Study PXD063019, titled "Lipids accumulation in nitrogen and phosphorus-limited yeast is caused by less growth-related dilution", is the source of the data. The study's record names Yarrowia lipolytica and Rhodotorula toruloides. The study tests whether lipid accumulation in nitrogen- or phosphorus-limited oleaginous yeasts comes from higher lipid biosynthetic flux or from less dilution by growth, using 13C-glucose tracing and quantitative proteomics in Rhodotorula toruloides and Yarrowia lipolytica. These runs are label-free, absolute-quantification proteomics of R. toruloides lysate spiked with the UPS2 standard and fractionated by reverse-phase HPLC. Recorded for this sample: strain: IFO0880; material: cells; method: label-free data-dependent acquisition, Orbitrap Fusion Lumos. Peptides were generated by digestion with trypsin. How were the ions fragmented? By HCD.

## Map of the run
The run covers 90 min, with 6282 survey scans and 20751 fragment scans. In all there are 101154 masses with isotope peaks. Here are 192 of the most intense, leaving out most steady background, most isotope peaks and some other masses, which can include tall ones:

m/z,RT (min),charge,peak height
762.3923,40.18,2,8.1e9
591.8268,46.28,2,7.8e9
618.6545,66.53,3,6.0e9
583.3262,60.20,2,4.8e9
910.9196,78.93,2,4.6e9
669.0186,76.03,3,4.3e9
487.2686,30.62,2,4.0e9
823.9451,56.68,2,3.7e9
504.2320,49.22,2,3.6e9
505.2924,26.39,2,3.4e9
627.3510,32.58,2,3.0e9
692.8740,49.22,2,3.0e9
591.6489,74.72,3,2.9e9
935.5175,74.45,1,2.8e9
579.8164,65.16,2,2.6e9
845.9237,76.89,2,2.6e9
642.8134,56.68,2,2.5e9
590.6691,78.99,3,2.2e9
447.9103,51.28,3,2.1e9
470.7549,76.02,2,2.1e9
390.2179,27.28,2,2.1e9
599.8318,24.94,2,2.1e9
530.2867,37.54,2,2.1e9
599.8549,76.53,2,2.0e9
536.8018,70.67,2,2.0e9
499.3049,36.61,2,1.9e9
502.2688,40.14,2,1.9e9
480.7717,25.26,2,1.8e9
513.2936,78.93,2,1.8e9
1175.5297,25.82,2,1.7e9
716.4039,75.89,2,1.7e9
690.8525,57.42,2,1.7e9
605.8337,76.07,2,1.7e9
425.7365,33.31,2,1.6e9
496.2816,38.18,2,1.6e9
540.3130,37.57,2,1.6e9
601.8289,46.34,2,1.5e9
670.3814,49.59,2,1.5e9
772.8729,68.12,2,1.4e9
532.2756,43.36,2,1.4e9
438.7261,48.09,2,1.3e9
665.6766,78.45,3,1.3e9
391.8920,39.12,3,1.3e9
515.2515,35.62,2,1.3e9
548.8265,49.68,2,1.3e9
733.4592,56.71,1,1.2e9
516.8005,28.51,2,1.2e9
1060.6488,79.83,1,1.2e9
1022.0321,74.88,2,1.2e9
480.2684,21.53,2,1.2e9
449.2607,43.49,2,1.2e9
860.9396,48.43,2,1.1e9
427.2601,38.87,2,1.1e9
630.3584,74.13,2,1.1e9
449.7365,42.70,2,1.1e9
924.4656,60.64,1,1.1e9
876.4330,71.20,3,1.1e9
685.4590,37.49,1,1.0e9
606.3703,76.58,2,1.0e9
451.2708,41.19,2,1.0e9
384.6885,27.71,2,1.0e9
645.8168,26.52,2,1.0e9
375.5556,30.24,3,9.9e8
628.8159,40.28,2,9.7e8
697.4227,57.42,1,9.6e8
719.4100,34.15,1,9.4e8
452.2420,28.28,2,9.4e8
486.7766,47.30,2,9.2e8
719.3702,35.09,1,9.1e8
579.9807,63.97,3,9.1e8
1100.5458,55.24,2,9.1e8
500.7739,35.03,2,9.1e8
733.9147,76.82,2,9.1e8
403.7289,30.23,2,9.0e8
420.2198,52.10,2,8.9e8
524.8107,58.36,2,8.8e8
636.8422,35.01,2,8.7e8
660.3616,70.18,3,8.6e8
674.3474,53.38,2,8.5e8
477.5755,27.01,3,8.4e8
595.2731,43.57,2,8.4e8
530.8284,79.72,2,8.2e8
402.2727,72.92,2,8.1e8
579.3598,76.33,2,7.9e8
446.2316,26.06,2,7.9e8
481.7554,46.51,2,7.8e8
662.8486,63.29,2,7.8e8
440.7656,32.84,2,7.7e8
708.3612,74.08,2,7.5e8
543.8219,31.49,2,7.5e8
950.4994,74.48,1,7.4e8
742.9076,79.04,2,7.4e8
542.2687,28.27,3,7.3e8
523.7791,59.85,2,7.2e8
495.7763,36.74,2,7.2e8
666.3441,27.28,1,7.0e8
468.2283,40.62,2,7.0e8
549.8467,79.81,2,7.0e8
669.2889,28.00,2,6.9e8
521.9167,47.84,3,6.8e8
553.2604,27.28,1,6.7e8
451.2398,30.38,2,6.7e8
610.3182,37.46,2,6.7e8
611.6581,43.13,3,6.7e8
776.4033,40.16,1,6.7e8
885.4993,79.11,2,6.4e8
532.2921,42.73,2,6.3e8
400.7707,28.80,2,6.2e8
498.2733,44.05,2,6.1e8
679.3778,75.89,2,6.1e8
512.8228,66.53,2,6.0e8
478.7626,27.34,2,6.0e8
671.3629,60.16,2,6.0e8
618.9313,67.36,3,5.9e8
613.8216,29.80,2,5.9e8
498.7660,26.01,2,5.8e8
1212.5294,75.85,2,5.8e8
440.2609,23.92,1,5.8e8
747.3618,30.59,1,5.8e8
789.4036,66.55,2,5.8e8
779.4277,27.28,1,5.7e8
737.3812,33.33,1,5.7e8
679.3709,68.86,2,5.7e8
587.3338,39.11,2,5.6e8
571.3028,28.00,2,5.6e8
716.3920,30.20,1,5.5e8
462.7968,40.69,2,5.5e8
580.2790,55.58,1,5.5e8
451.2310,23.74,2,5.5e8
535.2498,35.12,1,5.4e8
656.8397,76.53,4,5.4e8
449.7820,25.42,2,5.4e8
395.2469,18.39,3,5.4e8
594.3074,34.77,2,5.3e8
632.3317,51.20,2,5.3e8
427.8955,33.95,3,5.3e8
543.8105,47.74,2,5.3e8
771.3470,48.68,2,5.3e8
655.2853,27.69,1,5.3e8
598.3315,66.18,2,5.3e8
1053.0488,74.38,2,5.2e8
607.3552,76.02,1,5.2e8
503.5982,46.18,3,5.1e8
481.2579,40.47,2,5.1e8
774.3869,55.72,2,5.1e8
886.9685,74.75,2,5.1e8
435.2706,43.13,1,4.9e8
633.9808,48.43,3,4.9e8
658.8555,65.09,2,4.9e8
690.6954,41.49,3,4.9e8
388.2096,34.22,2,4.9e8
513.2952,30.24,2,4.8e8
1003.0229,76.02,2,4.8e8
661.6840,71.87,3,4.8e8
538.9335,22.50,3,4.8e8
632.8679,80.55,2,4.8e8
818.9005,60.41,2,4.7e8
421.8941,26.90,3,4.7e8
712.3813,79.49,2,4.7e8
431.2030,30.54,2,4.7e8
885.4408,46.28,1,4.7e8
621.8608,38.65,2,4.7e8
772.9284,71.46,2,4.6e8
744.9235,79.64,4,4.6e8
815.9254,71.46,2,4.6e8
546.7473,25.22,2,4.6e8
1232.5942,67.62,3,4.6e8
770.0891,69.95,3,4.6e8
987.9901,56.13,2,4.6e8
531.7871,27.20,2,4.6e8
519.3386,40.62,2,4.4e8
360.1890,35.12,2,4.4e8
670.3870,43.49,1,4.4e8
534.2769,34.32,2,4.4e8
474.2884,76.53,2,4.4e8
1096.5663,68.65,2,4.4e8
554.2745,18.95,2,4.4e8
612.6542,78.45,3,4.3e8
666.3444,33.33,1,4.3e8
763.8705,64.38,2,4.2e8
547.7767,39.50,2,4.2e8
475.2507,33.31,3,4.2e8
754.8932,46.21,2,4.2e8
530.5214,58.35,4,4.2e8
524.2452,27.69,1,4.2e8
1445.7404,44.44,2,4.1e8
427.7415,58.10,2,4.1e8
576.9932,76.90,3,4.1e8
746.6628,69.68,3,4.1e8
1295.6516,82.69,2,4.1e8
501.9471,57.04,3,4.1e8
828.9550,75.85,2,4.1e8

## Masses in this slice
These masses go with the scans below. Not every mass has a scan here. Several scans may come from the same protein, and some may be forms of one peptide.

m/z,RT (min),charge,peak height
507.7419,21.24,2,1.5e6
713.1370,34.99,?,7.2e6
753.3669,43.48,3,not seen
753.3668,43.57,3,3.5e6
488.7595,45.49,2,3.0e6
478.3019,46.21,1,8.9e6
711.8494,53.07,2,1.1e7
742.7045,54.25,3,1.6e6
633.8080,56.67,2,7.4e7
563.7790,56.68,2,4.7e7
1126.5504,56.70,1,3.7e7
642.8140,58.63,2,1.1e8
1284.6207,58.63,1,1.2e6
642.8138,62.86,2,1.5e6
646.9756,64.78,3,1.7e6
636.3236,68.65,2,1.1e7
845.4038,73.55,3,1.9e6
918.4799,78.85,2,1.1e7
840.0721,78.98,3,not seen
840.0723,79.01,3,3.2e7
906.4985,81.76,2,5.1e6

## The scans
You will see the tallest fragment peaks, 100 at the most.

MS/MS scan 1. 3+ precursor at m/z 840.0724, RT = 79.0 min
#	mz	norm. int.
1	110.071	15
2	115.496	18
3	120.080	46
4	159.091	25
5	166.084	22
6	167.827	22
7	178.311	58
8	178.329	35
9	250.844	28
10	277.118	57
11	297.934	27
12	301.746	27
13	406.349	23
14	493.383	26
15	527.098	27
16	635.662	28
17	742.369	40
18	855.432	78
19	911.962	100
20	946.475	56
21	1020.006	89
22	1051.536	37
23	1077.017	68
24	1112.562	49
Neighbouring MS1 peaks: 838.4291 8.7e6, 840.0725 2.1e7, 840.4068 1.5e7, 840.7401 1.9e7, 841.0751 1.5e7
Peptide call: VALEHGVTMIHPGYGFLSENAEF
ID confidence: 0.90
Interpreted peaks:
mz,ion
911.962,b17++
1020.006,b19++
855.432,b16++
1077.017,b20++
277.118,y2-H2O+
946.475,b18-H2O++
1112.562,b21++
120.080,F immonium
166.084,y1+
110.071,H immonium

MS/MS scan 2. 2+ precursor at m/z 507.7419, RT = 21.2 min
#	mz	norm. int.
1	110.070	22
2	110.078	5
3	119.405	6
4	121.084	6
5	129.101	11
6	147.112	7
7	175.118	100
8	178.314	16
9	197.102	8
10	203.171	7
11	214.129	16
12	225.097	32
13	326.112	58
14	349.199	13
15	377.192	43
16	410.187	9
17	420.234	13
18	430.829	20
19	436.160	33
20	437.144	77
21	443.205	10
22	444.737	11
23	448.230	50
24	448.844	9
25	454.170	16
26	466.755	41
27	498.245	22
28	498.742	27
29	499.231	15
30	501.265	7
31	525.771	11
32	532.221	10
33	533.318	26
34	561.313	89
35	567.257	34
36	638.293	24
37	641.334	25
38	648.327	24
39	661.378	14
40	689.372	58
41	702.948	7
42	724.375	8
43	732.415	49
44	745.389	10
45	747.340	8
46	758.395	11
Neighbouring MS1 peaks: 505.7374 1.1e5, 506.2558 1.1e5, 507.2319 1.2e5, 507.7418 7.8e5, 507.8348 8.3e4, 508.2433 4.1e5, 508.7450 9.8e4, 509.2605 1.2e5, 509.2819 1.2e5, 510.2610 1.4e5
Peptide call: RGYAIQC[Trioxidation]R
ID confidence: 0.90
Interpreted peaks:
mz,ion
175.118,y1+
561.313,b5+
437.144,y3-NH3+
326.112,y2+
689.372,b6+
448.230,b4+
377.192,b3+
567.257,y4+
436.160,y3-H2O+
498.742,precursor-H2O++
533.318,a5+
638.293,y5+
214.129,b2+
454.170,y3+
499.231,precursor-NH3++
661.378,a6+
349.199,a3+
420.234,a4+
197.102,b2-NH3+

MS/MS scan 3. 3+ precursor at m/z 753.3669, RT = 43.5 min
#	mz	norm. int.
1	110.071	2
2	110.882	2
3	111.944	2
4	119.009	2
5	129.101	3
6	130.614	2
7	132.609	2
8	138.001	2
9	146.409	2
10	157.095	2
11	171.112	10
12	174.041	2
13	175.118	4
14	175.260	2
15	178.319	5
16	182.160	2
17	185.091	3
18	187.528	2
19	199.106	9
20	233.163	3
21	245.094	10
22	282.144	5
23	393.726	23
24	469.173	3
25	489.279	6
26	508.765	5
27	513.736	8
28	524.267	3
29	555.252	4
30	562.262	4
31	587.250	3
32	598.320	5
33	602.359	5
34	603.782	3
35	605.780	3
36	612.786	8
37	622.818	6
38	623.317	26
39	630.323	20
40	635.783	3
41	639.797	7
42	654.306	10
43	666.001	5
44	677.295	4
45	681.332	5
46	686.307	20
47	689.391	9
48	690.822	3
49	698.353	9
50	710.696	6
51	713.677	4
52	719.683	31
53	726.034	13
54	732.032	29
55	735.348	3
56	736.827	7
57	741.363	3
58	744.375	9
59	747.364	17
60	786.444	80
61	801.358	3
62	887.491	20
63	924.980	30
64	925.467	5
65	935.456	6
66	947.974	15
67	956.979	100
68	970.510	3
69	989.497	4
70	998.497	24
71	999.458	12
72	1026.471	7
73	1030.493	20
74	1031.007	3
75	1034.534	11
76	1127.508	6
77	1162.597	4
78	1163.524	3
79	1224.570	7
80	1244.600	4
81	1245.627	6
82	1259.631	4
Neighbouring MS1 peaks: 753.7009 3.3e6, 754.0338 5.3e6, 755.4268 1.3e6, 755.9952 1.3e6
Peptide call: TPM[Oxidation]PSRPESPGAM[Oxidation]TPSINSLR
ID confidence: 0.99
Interpreted peaks:
mz,ion
956.979,y18++
786.444,y7+
719.683,y20+++
924.980,y18-CH4SO++
732.032,precursor-CH4SO+++
998.497,y19-CH4SO++
393.726,y7++
887.491,y8+
686.307,b13++
1030.493,y19++
630.323,y12++
747.364,precursor-H2O+++
947.974,y18-H2O++
999.458,b9+
1034.534,y9+
245.094,internal PM[Oxidation]
171.112,a2+
689.391,y6+
199.106,b2+
612.786,b12++
736.827,b14++
1224.570,b12+
489.279,y4+
935.456,b9-CH4SO+
508.765,y9-H2O++
282.144,b3-CH4SO+
598.320,y12-CH4SO++
602.359,y5+
175.118,y1+
1162.597,y11+
677.295,b13-H2O++
1259.631,y12+
603.782,b12-H2O++
185.091,internal PS
157.095,internal PS-CO

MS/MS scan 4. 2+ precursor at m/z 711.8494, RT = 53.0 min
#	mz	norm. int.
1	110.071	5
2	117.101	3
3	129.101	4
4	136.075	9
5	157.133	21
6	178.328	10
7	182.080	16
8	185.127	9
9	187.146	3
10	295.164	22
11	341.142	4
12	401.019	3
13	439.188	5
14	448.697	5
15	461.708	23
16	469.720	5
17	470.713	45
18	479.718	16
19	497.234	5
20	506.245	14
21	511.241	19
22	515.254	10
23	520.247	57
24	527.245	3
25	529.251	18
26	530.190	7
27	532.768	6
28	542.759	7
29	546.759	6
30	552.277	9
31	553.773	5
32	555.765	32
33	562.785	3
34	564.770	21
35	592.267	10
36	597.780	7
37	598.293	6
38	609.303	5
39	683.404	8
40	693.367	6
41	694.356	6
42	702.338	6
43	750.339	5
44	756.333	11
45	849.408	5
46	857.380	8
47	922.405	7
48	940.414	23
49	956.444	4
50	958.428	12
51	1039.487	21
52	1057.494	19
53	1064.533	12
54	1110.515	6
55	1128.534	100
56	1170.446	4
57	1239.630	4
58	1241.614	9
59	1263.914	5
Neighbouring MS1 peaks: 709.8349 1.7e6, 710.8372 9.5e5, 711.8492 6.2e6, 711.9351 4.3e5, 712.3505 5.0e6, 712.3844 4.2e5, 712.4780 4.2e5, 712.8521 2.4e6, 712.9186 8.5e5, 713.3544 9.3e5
Peptide call: TAHELGM[Oxidation]TTVAIY
ID confidence: 0.99
Interpreted peaks:
mz,ion
1128.534,b11+
520.247,b10-H2O++
470.713,b9-H2O++
555.765,b11-H2O++
940.414,b9-H2O+
295.164,y2+
564.770,b11++
1039.487,b10-H2O+
157.133,internal AI-CO
1057.494,b10+
529.251,b10++
479.718,b9++
182.080,y1+
1064.533,b11-CH4SO+
958.428,b9+
756.333,b7+
1241.614,b12+
552.277,b5+
185.127,internal AI
136.075,Y immonium
857.380,b8+
1110.515,b11-H2O+
110.071,H immonium
439.188,b4+
609.303,b6+

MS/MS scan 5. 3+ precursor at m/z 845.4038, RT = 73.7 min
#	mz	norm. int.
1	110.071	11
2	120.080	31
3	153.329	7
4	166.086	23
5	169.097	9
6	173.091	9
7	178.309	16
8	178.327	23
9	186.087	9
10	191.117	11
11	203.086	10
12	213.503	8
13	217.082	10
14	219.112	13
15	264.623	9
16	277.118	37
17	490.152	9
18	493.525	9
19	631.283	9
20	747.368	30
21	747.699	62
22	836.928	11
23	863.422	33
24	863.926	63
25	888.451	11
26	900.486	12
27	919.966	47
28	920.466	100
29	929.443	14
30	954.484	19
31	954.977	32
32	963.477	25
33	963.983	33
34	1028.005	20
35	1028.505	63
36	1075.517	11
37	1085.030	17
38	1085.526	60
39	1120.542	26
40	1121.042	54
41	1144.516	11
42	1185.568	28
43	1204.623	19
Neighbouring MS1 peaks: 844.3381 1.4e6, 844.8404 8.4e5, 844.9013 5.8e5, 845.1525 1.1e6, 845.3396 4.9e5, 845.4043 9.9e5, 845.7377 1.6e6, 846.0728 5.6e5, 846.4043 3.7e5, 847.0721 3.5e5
Compared with scan 1, this peptide measures about 15.99 Da heavier. Shared peaks include that scan's y1+. Moved by the same mass, divided by the ion's charge: that scan's b16++ to 863.422, b17++ to 919.966, b19++ to 1028.005, b20++ to 1085.030, b21++ to 1120.542.
Peptide call: VALEHGVTM[Oxidation]IHPGYGFLSENAEF
ID confidence: 0.55
Other candidates: VALEH[Oxidation]GVTMIHPGYGFLSENAEF 0.20; VALEHGVTMIH[Oxidation]PGYGFLSENAEF 0.10
These differ only in where the modification sits.
Interpreted peaks for the first candidate:
mz,ion
920.466,b17++ isotope
863.926,b16++ isotope
1121.042,b21++ isotope
919.966,b17++
277.118,y2-H2O+
863.422,b16++
963.983,b18++ isotope
120.080,F immonium
1120.542,b21++
963.477,b18++
166.086,y1+
1028.005,b19++
954.484,b9+
1204.623,b11+
1085.030,b20++
110.071,H immonium

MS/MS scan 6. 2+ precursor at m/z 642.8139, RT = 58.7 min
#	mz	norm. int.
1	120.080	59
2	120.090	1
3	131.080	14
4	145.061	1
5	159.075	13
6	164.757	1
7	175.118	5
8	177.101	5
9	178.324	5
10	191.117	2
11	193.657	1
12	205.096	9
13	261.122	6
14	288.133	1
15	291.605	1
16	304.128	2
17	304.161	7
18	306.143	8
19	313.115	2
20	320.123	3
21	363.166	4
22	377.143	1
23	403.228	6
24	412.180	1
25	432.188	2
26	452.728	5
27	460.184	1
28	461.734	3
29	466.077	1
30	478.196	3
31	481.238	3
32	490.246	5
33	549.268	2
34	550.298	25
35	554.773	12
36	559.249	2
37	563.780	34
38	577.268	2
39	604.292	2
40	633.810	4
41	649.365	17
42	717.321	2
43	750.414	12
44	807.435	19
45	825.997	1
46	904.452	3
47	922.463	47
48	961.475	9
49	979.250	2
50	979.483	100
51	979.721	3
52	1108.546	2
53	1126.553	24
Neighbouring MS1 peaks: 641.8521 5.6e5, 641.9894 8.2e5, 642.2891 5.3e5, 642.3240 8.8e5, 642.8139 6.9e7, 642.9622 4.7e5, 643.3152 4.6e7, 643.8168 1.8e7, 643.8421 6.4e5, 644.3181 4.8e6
Peptide call: SAFGDGTVFVER
ID confidence: 0.99
Interpreted peaks:
mz,ion
979.483,y9+
120.080,F immonium
922.463,y8+
563.780,y10++
550.298,y4+
1126.553,y10+
807.435,y7+
649.365,y5+
131.080,a2+
159.075,b2+
554.773,y10-H2O++
750.414,y6+
961.475,y9-H2O+
205.096,internal FG
306.143,b3+
304.161,y2+
403.228,y3+
452.728,y8-H2O++
175.118,y1+
177.101,internal FG-CO
490.246,y9++
633.810,precursor-H2O++
363.166,b4+
904.452,y8-H2O+
320.123,internal FGD
481.238,y9-H2O++
478.196,b5+
461.734,y8++
1108.546,y10-H2O+
717.321,b8-H2O+
460.184,b5-H2O+
288.133,b3-H2O+
377.143,internal FGDG

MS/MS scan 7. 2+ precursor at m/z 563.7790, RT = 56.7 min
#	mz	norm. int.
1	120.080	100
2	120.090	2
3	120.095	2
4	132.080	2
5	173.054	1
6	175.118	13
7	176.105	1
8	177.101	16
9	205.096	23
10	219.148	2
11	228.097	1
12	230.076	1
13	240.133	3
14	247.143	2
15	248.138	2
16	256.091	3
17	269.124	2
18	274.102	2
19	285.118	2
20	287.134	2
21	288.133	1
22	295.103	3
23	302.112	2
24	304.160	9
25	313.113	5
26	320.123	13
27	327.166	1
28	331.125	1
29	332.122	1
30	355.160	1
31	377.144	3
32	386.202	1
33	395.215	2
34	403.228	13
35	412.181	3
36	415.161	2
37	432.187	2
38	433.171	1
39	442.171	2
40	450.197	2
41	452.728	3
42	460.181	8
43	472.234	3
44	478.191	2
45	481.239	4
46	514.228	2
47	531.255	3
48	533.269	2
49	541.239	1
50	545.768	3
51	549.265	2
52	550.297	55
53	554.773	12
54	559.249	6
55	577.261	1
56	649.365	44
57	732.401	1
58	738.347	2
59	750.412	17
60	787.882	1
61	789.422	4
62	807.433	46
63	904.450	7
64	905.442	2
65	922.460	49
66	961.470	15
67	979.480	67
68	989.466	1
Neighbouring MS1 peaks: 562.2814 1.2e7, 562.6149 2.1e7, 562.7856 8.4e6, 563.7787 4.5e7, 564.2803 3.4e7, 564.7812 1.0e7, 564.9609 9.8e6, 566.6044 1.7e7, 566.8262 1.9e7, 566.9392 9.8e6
Compared with scan 6, the neutral mass is about 158.07 Da lighter. Shared peaks include that scan's y2+, y3+, y4+, y5+, y6+, y7+, y8+ and y9+. Moved by the same mass: scan 6's b4+ to 205.096 (b2+ here), b5+ to 320.123 (b3+ here).
Peptide call: FGDGTVFVER
ID confidence: 0.99
Interpreted peaks:
mz,ion
120.080,F immonium
979.480,y9+
550.297,y4+
922.460,y8+
807.433,y7+
649.365,y5+
205.096,b2+
750.412,y6+
177.101,a2+
961.470,y9-H2O+
175.118,y1+
320.123,b3+
403.228,y3+
554.773,precursor-H2O++
304.160,y2+
460.181,b5-H2O+
904.450,y8-H2O+
559.249,b6-H2O+
789.422,y7-H2O+
481.239,y9-H2O++
377.144,b4+
256.091,internal DGT-H2O
452.728,y8-H2O++
478.191,b5+
287.134,y2-NH3+
247.143,internal VF
274.102,internal DGT
219.148,internal VF-CO
533.269,y4-NH3+
450.197,a5+
302.112,b3-H2O+
905.442,y8-NH3+
549.265,a6+
395.215,y7-H2O++
331.125,internal GDGT
577.261,b6+
386.202,y3-NH3+
732.401,y6-H2O+
173.054,internal GD
230.076,internal GDG

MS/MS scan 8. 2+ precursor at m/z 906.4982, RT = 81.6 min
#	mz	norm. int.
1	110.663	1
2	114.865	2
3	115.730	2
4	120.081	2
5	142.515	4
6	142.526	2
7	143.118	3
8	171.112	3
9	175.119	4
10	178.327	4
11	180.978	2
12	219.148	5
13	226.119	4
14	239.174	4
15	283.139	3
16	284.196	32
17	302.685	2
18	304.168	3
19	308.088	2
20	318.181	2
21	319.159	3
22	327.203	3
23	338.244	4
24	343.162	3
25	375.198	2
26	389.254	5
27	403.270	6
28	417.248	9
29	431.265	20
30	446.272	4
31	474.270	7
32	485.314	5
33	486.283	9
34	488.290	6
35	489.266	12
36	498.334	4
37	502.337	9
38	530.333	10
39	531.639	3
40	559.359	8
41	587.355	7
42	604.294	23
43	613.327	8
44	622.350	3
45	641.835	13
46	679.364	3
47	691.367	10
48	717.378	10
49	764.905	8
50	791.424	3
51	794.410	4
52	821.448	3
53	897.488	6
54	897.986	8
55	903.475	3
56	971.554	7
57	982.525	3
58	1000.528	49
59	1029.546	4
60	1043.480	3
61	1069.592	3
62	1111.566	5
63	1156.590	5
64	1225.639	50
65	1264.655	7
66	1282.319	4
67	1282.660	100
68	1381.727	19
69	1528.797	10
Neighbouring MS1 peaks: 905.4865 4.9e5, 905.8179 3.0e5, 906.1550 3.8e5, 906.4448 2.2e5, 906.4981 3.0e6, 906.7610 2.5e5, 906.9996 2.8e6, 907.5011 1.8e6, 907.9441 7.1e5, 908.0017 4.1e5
Peptide call: GLIFVGPQPSVIDGLGDK
ID confidence: 0.99
Interpreted peaks:
mz,ion
1282.660,y13+
1225.639,y12+
1000.528,y10+
284.196,b3+
604.294,y6+
431.265,b4+
1381.727,y14+
641.835,y13++
489.266,y5+
530.333,b5+
717.378,y7+
691.367,y14++
1528.797,y15+
502.337,a5+
417.248,internal IFVG
613.327,y12++
764.905,y15++
559.359,a6+
897.986,precursor-NH3++
1264.655,y13-H2O+
587.355,b6+
897.488,precursor-H2O++
403.270,a4+
1111.566,y11-NH3+
226.119,internal PQ
283.139,internal GPQ
982.525,y10-H2O+
171.112,b2+
304.168,internal FVG
903.475,y9+
143.118,a2+
622.350,internal PQPSVI
343.162,internal DGLG
319.159,y3+
821.448,y16++
120.081,F immonium

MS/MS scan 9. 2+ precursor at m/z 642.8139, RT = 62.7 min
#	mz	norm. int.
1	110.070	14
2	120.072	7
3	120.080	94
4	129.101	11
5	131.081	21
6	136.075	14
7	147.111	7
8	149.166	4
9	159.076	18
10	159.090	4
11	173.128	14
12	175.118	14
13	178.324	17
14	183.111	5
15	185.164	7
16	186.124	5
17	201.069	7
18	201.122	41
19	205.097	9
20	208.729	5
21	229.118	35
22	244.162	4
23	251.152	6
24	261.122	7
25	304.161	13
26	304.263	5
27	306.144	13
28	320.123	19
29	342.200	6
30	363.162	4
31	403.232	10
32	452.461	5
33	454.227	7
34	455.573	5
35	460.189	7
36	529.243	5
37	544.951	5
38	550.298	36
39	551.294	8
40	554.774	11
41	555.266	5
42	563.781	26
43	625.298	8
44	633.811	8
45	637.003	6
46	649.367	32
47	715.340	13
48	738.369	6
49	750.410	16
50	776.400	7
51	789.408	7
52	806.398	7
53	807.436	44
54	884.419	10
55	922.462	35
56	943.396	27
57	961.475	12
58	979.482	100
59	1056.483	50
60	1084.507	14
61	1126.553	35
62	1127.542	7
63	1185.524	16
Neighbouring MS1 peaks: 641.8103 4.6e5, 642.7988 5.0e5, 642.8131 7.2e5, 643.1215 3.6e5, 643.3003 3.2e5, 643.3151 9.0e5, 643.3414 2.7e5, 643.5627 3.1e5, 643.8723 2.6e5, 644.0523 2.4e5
Same precursor as scan 6, but 4 min later. Recurring here: that scan's y4+, y5+, y6+, y7+, y8+, y9+, y10+ and y10++.
Peptide call: SAFGDGTVFVER
ID confidence: 0.99
Interpreted peaks:
mz,ion
979.482,y9+
120.080,F immonium
807.436,y7+
201.122,internal TV
550.298,y4+
229.118,internal VE
922.462,y8+
1126.553,y10+
649.367,y5+
563.781,y10++
131.081,a2+
320.123,internal FGD
159.076,b2+
750.410,y6+
175.118,y1+
173.128,internal TV-CO
304.161,y2+
306.144,b3+
961.475,y9-H2O+
554.774,y10-H2O++
403.232,y3+
205.097,internal FG
633.811,precursor-H2O++
460.189,b5-H2O+
555.266,y10-NH3++
183.111,internal TV-H2O
363.162,b4+

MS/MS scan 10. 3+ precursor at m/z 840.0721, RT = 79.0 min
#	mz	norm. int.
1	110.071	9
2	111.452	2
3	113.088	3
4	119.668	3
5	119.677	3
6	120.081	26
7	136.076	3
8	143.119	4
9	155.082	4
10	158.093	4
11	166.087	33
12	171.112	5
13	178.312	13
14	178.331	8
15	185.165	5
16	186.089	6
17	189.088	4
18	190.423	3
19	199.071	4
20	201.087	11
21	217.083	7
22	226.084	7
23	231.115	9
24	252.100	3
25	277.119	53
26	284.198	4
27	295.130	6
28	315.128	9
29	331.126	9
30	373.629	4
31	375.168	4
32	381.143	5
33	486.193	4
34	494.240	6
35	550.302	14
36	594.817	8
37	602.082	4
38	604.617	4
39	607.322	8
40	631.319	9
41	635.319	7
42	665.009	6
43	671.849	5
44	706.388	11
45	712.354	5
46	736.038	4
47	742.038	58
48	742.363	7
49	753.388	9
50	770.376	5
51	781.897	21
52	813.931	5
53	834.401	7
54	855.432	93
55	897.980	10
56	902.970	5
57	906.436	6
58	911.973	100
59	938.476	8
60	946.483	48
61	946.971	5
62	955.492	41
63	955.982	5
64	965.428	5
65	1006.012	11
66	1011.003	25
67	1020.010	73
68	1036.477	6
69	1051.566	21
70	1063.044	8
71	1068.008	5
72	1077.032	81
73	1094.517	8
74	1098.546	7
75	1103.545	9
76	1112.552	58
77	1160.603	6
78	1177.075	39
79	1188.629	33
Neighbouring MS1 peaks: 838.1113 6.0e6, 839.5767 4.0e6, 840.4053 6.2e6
The same precursor as scan 1 and at about the same time. The peaks in common include scan 1's b16++, b17++, b19++, b20++, b21++ and y1+.
Peptide call: VALEHGVTMIHPGYGFLSENAEF
ID confidence: 0.99
Interpreted peaks:
mz,ion
911.973,b17++
855.432,b16++
1077.032,b20++
1020.010,b19++
1112.552,b21++
277.119,y2-H2O+
946.483,b18-H2O++
955.492,b18++
1177.075,b22++
166.087,y1+
1188.629,b11+
120.081,F immonium
1011.003,b19-H2O++
1051.566,b10+
781.897,b15++
550.302,b5+
201.087,internal AE
706.388,b7+
1103.545,b21-H2O++
331.126,internal SEN
110.071,H immonium
753.388,b14++
607.322,b6+
938.476,b9+
594.817,b11++
635.319,internal PGYGFL
217.083,internal SE
834.401,precursor-NH3+++
186.089,internal NA
295.130,y2+
671.849,b13++
902.970,b17-H2O++
171.112,b2+
189.088,internal SE-CO
155.082,internal PG
284.198,b3+
158.093,internal NA-CO
375.168,internal PGYG
199.071,internal SE-H2O
143.119,a2+
136.076,Y immonium

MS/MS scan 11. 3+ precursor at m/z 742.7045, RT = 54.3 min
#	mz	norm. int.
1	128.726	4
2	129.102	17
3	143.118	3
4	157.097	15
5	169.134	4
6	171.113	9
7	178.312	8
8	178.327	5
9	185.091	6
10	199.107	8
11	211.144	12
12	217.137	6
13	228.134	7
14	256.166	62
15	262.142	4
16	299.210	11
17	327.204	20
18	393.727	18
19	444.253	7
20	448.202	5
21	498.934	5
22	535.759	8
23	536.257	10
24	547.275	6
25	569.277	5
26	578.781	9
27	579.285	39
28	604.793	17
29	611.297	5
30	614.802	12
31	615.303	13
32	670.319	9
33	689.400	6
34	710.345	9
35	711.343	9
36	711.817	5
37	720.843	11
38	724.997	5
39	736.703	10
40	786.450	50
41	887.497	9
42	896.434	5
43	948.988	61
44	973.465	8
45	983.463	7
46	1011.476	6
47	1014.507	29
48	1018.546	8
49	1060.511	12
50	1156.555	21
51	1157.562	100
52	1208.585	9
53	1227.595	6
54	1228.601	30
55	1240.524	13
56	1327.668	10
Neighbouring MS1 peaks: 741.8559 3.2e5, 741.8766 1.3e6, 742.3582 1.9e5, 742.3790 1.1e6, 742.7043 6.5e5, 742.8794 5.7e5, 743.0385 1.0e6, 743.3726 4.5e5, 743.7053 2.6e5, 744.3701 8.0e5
Relative to scan 3, the neutral mass is about 31.99 Da lighter. Shared peaks include that scan's b2+, y6+, y7+, y7++ and y8+. Moved by the same mass, divided by the ion's charge: scan 3's b13++ to 670.319, b14++ to 720.843, y19++ to 1014.507.
Peptide call: TPMPSRPESPGAMTPSINSLR
ID confidence: 0.90
Interpreted peaks:
mz,ion
948.988,y18++
786.450,y7+
1014.507,y19++
393.727,y7++
604.793,b12++
720.843,b14++
736.703,precursor-H2O+++
670.319,b13++
171.113,a2+
887.497,y8+
1208.585,b12+
1018.546,y9+
199.107,b2+
983.463,b9+
444.253,y8++
689.400,y6+
896.434,b8+
711.817,b14-H2O++
569.277,b11++

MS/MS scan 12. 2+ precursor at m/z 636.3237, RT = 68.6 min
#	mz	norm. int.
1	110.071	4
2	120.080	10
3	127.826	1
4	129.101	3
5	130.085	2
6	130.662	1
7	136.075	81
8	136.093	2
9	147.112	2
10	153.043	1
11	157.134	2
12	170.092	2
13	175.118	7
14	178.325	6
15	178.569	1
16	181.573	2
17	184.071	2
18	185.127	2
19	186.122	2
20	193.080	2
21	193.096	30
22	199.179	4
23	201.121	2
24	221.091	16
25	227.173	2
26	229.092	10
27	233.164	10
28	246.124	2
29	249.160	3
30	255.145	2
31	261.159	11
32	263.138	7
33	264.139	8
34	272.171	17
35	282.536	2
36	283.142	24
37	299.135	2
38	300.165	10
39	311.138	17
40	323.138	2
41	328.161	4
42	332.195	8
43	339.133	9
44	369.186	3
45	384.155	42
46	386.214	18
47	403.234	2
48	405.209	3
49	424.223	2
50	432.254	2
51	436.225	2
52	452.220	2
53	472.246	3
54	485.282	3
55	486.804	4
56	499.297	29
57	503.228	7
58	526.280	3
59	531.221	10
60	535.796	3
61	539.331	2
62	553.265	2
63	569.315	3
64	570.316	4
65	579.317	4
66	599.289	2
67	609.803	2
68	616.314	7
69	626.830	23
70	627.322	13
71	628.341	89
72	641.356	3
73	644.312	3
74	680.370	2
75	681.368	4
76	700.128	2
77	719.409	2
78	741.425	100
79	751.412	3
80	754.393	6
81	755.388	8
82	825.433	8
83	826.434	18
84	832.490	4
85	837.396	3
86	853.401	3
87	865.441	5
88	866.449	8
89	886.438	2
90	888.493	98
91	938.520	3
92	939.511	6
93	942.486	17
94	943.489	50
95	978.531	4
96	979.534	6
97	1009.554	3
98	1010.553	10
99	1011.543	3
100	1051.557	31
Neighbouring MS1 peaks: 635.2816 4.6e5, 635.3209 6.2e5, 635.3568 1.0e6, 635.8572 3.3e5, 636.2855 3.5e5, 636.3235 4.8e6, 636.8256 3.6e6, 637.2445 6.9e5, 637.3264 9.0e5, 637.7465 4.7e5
Peptide call: GYYFIEINPR
ID confidence: 0.99
Interpreted peaks:
mz,ion
741.425,y6+
888.493,y7+
628.341,y5+
136.075,Y immonium
384.155,b3+
1051.557,y8+
193.096,a2+
499.297,y4+
283.142,internal YF-CO
386.214,y3+
311.138,internal YF
272.171,y2+
221.091,b2+
627.322,precursor-H2O++
261.159,internal FI
120.080,F immonium
531.221,b4+
233.164,internal FI-CO
503.228,a4+
175.118,y1+
616.314,a5+
526.280,y8++
644.312,b5+
369.186,y3-NH3+
886.438,b7+
553.265,internal YFIE
424.223,internal YFI
255.145,y2-NH3+

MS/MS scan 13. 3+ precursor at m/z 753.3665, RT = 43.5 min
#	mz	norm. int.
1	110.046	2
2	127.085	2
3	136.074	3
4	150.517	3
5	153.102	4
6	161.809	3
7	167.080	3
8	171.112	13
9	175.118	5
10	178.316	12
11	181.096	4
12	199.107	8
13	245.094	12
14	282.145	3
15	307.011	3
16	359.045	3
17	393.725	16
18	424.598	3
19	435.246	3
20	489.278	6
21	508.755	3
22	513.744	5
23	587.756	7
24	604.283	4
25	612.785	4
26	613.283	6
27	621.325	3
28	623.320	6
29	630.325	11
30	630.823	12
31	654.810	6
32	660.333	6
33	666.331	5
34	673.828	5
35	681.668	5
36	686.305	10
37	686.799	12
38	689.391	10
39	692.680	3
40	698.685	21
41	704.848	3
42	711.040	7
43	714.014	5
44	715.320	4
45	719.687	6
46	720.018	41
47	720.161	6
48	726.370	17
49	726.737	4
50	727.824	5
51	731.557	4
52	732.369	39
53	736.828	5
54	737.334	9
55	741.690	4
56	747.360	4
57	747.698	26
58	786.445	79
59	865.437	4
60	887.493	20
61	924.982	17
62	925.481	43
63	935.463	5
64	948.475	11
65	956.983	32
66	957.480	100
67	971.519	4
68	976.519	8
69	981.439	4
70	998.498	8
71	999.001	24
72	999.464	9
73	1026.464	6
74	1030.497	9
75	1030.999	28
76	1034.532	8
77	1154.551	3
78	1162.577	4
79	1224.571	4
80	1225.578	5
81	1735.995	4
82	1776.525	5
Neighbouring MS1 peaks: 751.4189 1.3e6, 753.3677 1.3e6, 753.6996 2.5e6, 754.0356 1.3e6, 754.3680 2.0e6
Same precursor as scan 3 and at about the same time. The peaks in common include that scan's y7++, y8+, y9+, y11+, y12++, y18++, y19++ and y20+++.
Peptide call: TPM[Oxidation]PSRPESPGAM[Oxidation]TPSINSLR
ID confidence: 0.99
Interpreted peaks:
mz,ion
786.445,y7+
956.983,y18++
747.698,precursor-NH3+++
887.493,y8+
924.982,y18-CH4SO++
393.725,y7++
171.112,a2+
630.823,y12++ isotope
630.325,y12++
948.475,y18-NH3++
689.391,y6+
686.305,b13++
999.464,b9+
1030.497,y19++
737.334,b14++ isotope
1034.532,y9+
199.107,b2+
998.498,y19-CH4SO++
719.687,y20+++
489.278,y4+
613.283,b12++ isotope
175.118,y1+
1225.578,b12+ isotope
935.463,b9-CH4SO+
736.828,b14++
673.828,y13++
727.824,b14-H2O++
612.785,b12++
604.283,b12-NH3++
747.360,precursor-H2O+++
181.096,b2-H2O+
1224.571,b12+
1162.577,y11+
981.439,b9-H2O+
621.325,y12-H2O++
282.145,b3-CH4SO+
435.246,y8-H2O++
508.755,y9-H2O++

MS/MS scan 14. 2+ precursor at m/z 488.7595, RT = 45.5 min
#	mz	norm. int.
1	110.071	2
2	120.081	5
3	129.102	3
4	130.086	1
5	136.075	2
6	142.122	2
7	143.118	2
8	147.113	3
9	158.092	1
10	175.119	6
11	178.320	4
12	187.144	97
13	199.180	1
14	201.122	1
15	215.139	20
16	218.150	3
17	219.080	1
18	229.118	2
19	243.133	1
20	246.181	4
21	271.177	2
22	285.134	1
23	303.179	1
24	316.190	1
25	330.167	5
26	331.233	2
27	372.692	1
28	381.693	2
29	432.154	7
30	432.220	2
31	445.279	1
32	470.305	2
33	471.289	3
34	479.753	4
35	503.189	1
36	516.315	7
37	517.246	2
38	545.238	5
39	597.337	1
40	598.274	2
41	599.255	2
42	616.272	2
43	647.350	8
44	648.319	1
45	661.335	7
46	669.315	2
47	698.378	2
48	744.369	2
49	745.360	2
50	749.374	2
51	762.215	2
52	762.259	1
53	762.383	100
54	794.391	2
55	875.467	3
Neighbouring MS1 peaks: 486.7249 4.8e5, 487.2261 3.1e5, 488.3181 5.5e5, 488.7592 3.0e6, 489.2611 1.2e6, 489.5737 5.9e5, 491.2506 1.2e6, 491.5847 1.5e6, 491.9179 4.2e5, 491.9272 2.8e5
Peptide call: TIDMANIAK
ID confidence: 0.99
Interpreted peaks:
mz,ion
762.383,y7+
187.144,a2+
215.139,b2+
647.350,y6+
432.154,internal DMAN
516.315,y5+
330.167,b3+
479.753,precursor-H2O++
875.467,y8+
147.113,y1+
129.102,y1-H2O+
218.150,y2+
381.693,y7++
331.233,y3+
744.369,y7-H2O+
229.118,internal ID
745.360,y7-NH3+
445.279,y4+
201.122,y2-NH3+
372.692,y7-H2O++
130.086,y1-NH3+

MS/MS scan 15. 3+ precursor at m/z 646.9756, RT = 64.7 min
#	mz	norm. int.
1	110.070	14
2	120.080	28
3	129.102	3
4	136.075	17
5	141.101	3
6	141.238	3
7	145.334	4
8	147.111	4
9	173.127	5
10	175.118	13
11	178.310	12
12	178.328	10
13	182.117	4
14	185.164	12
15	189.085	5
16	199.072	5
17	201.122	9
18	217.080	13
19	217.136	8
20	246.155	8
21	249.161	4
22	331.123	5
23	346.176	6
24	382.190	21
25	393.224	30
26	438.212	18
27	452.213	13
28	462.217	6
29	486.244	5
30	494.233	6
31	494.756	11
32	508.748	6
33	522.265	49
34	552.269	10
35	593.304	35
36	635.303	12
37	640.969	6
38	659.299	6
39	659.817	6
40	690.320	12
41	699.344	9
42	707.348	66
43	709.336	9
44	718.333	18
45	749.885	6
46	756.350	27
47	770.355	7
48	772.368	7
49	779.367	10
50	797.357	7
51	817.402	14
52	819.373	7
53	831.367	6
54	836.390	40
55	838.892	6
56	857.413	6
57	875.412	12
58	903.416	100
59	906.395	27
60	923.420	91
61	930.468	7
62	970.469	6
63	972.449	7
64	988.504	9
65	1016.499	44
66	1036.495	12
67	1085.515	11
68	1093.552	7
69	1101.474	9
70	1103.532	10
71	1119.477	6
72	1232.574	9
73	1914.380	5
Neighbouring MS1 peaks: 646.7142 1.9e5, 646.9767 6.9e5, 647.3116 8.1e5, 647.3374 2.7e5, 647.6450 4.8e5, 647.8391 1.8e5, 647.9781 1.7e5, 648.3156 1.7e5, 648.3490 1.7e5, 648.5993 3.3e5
Peptide call: MIHPGYGFLSENAEFAR
ID confidence: 0.99
Interpreted peaks:
mz,ion
903.416,b8+
923.420,y8+
707.348,y6+
522.265,y4+
1016.499,b9+
836.390,y7+
593.304,y5+
393.224,y3+
120.080,F immonium
906.395,y8-NH3+
756.350,b7+
382.190,b3+
136.075,Y immonium
110.070,H immonium
452.213,b8++
217.080,internal SE
175.118,y1+
690.320,y6-NH3+
1036.495,y9+
1085.515,b10-H2O+
1103.532,b10+
779.367,y14++
552.269,b10++
1232.574,b11+
988.504,a9+
709.336,b13++
201.122,internal LS
217.136,a2+
246.155,y2+
770.355,y14-H2O++
508.748,b9++
462.217,y8++
838.892,y15-H2O++
640.969,precursor-H2O+++
199.072,internal SE-H2O
331.123,internal SEN
173.127,internal LS-CO
189.085,internal SE-CO

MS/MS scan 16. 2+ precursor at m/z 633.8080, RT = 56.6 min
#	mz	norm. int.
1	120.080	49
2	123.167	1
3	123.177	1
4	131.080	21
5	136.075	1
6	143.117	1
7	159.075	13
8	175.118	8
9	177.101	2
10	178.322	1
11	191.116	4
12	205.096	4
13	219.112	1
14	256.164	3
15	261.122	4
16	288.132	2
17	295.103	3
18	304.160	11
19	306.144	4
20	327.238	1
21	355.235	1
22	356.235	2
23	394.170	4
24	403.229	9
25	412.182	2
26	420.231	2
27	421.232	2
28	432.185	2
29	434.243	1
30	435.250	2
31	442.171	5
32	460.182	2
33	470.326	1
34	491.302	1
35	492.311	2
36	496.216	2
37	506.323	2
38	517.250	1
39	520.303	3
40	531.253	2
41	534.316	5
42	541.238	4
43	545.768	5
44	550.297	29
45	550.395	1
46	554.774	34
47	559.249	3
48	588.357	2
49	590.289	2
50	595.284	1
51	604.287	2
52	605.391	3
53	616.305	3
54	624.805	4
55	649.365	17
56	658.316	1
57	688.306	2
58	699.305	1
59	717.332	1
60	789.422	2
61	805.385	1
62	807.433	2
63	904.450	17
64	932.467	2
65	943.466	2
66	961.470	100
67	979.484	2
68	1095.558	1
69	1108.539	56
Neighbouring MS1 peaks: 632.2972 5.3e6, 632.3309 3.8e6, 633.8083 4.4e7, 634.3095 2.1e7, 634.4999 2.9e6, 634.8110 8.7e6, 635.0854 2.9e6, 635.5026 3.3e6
Compared with scan 6, the neutral mass is about 18.01 Da lighter. The peaks in common include scan 6's b2+, b3+, y1+, y2+, y3+, y4+, y5+ and y7+. Moved by the same mass, divided by the ion's charge: scan 6's b5+ to 460.182, y8+ to 904.450, y9+ to 961.470, y10+ to 1108.539, y10++ to 554.774.
Peptide call: SAFGD[Dehydrated]GTVFVER
ID confidence: 0.90
Interpreted peaks:
mz,ion
961.470,y9+
1108.539,y10+
120.080,F immonium
554.774,y10++
550.297,y4+
131.080,a2+
904.450,y8+
649.365,y5+
159.075,b2+
304.160,y2+
403.229,y3+
175.118,y1+
545.768,y10-H2O++
442.171,b5-H2O+
306.144,b3+
624.805,precursor-H2O++
205.096,internal FG
191.116,internal AF-CO
177.101,internal FG-CO
432.185,a5+
789.422,y7-H2O+
460.182,b5+
943.466,y9-H2O+
288.132,b3-H2O+
590.289,y11++
807.433,y7+
699.305,b8-H2O+
219.112,internal AF

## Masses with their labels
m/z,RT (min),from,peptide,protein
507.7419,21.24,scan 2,RGYAIQC[Trioxidation]R,Pyruvate carboxylase (A0A0K3CJJ9)
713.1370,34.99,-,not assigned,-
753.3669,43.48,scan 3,TPM[Oxidation]PSRPESPGAM[Oxidation]TPSINSLR,Pyruvate carboxylase (A0A0K3CJJ9)
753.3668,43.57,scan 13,TPM[Oxidation]PSRPESPGAM[Oxidation]TPSINSLR,Pyruvate carboxylase (A0A0K3CJJ9)
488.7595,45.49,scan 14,TIDMANIAK,Pyruvate carboxylase (A0A0K3CJJ9)
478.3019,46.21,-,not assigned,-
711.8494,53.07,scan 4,TAHELGM[Oxidation]TTVAIY,Pyruvate carboxylase (A0A0K3CJJ9)
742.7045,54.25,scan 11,TPMPSRPESPGAMTPSINSLR,Pyruvate carboxylase (A0A0K3CJJ9)
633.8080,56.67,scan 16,SAFGD[Dehydrated]GTVFVER,Pyruvate carboxylase (A0A0K3CJJ9)
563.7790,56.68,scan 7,FGDGTVFVER,Pyruvate carboxylase (A0A0K3CJJ9)
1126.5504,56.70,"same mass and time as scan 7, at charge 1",FGDGTVFVER,Pyruvate carboxylase (A0A0K3CJJ9)
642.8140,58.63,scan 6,SAFGDGTVFVER,Pyruvate carboxylase (A0A0K3CJJ9)
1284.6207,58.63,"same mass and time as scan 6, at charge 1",SAFGDGTVFVER,Pyruvate carboxylase (A0A0K3CJJ9)
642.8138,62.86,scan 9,SAFGDGTVFVER,Pyruvate carboxylase (A0A0K3CJJ9)
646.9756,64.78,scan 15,MIHPGYGFLSENAEFAR,Pyruvate carboxylase (A0A0K3CJJ9)
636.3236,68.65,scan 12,GYYFIEINPR,Pyruvate carboxylase (A0A0K3CJJ9)
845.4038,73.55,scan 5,VALEHGVTM[Oxidation]IHPGYGFLSENAEF (site uncertain),Pyruvate carboxylase (A0A0K3CJJ9)
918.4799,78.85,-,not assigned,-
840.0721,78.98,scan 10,VALEHGVTMIHPGYGFLSENAEF,Pyruvate carboxylase (A0A0K3CJJ9)
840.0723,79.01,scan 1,VALEHGVTMIHPGYGFLSENAEF,Pyruvate carboxylase (A0A0K3CJJ9)
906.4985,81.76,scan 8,GLIFVGPQPSVIDGLGDK,Pyruvate carboxylase (A0A0K3CJJ9)

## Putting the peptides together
- Scans 1, 2, 3, 4, 5, 6, 7, 8, 9, 10, 11, 12, 13, 14, 15 and 16: 10 peptides of Pyruvate carboxylase (FGENESH: predicted gene_9.320, A0A0K3CJJ9). These scans cover residues 10-30, 56-68, 106-130, 136-153, 227-238, 319-328, 370-377 and 595-603 of its 1190 residues.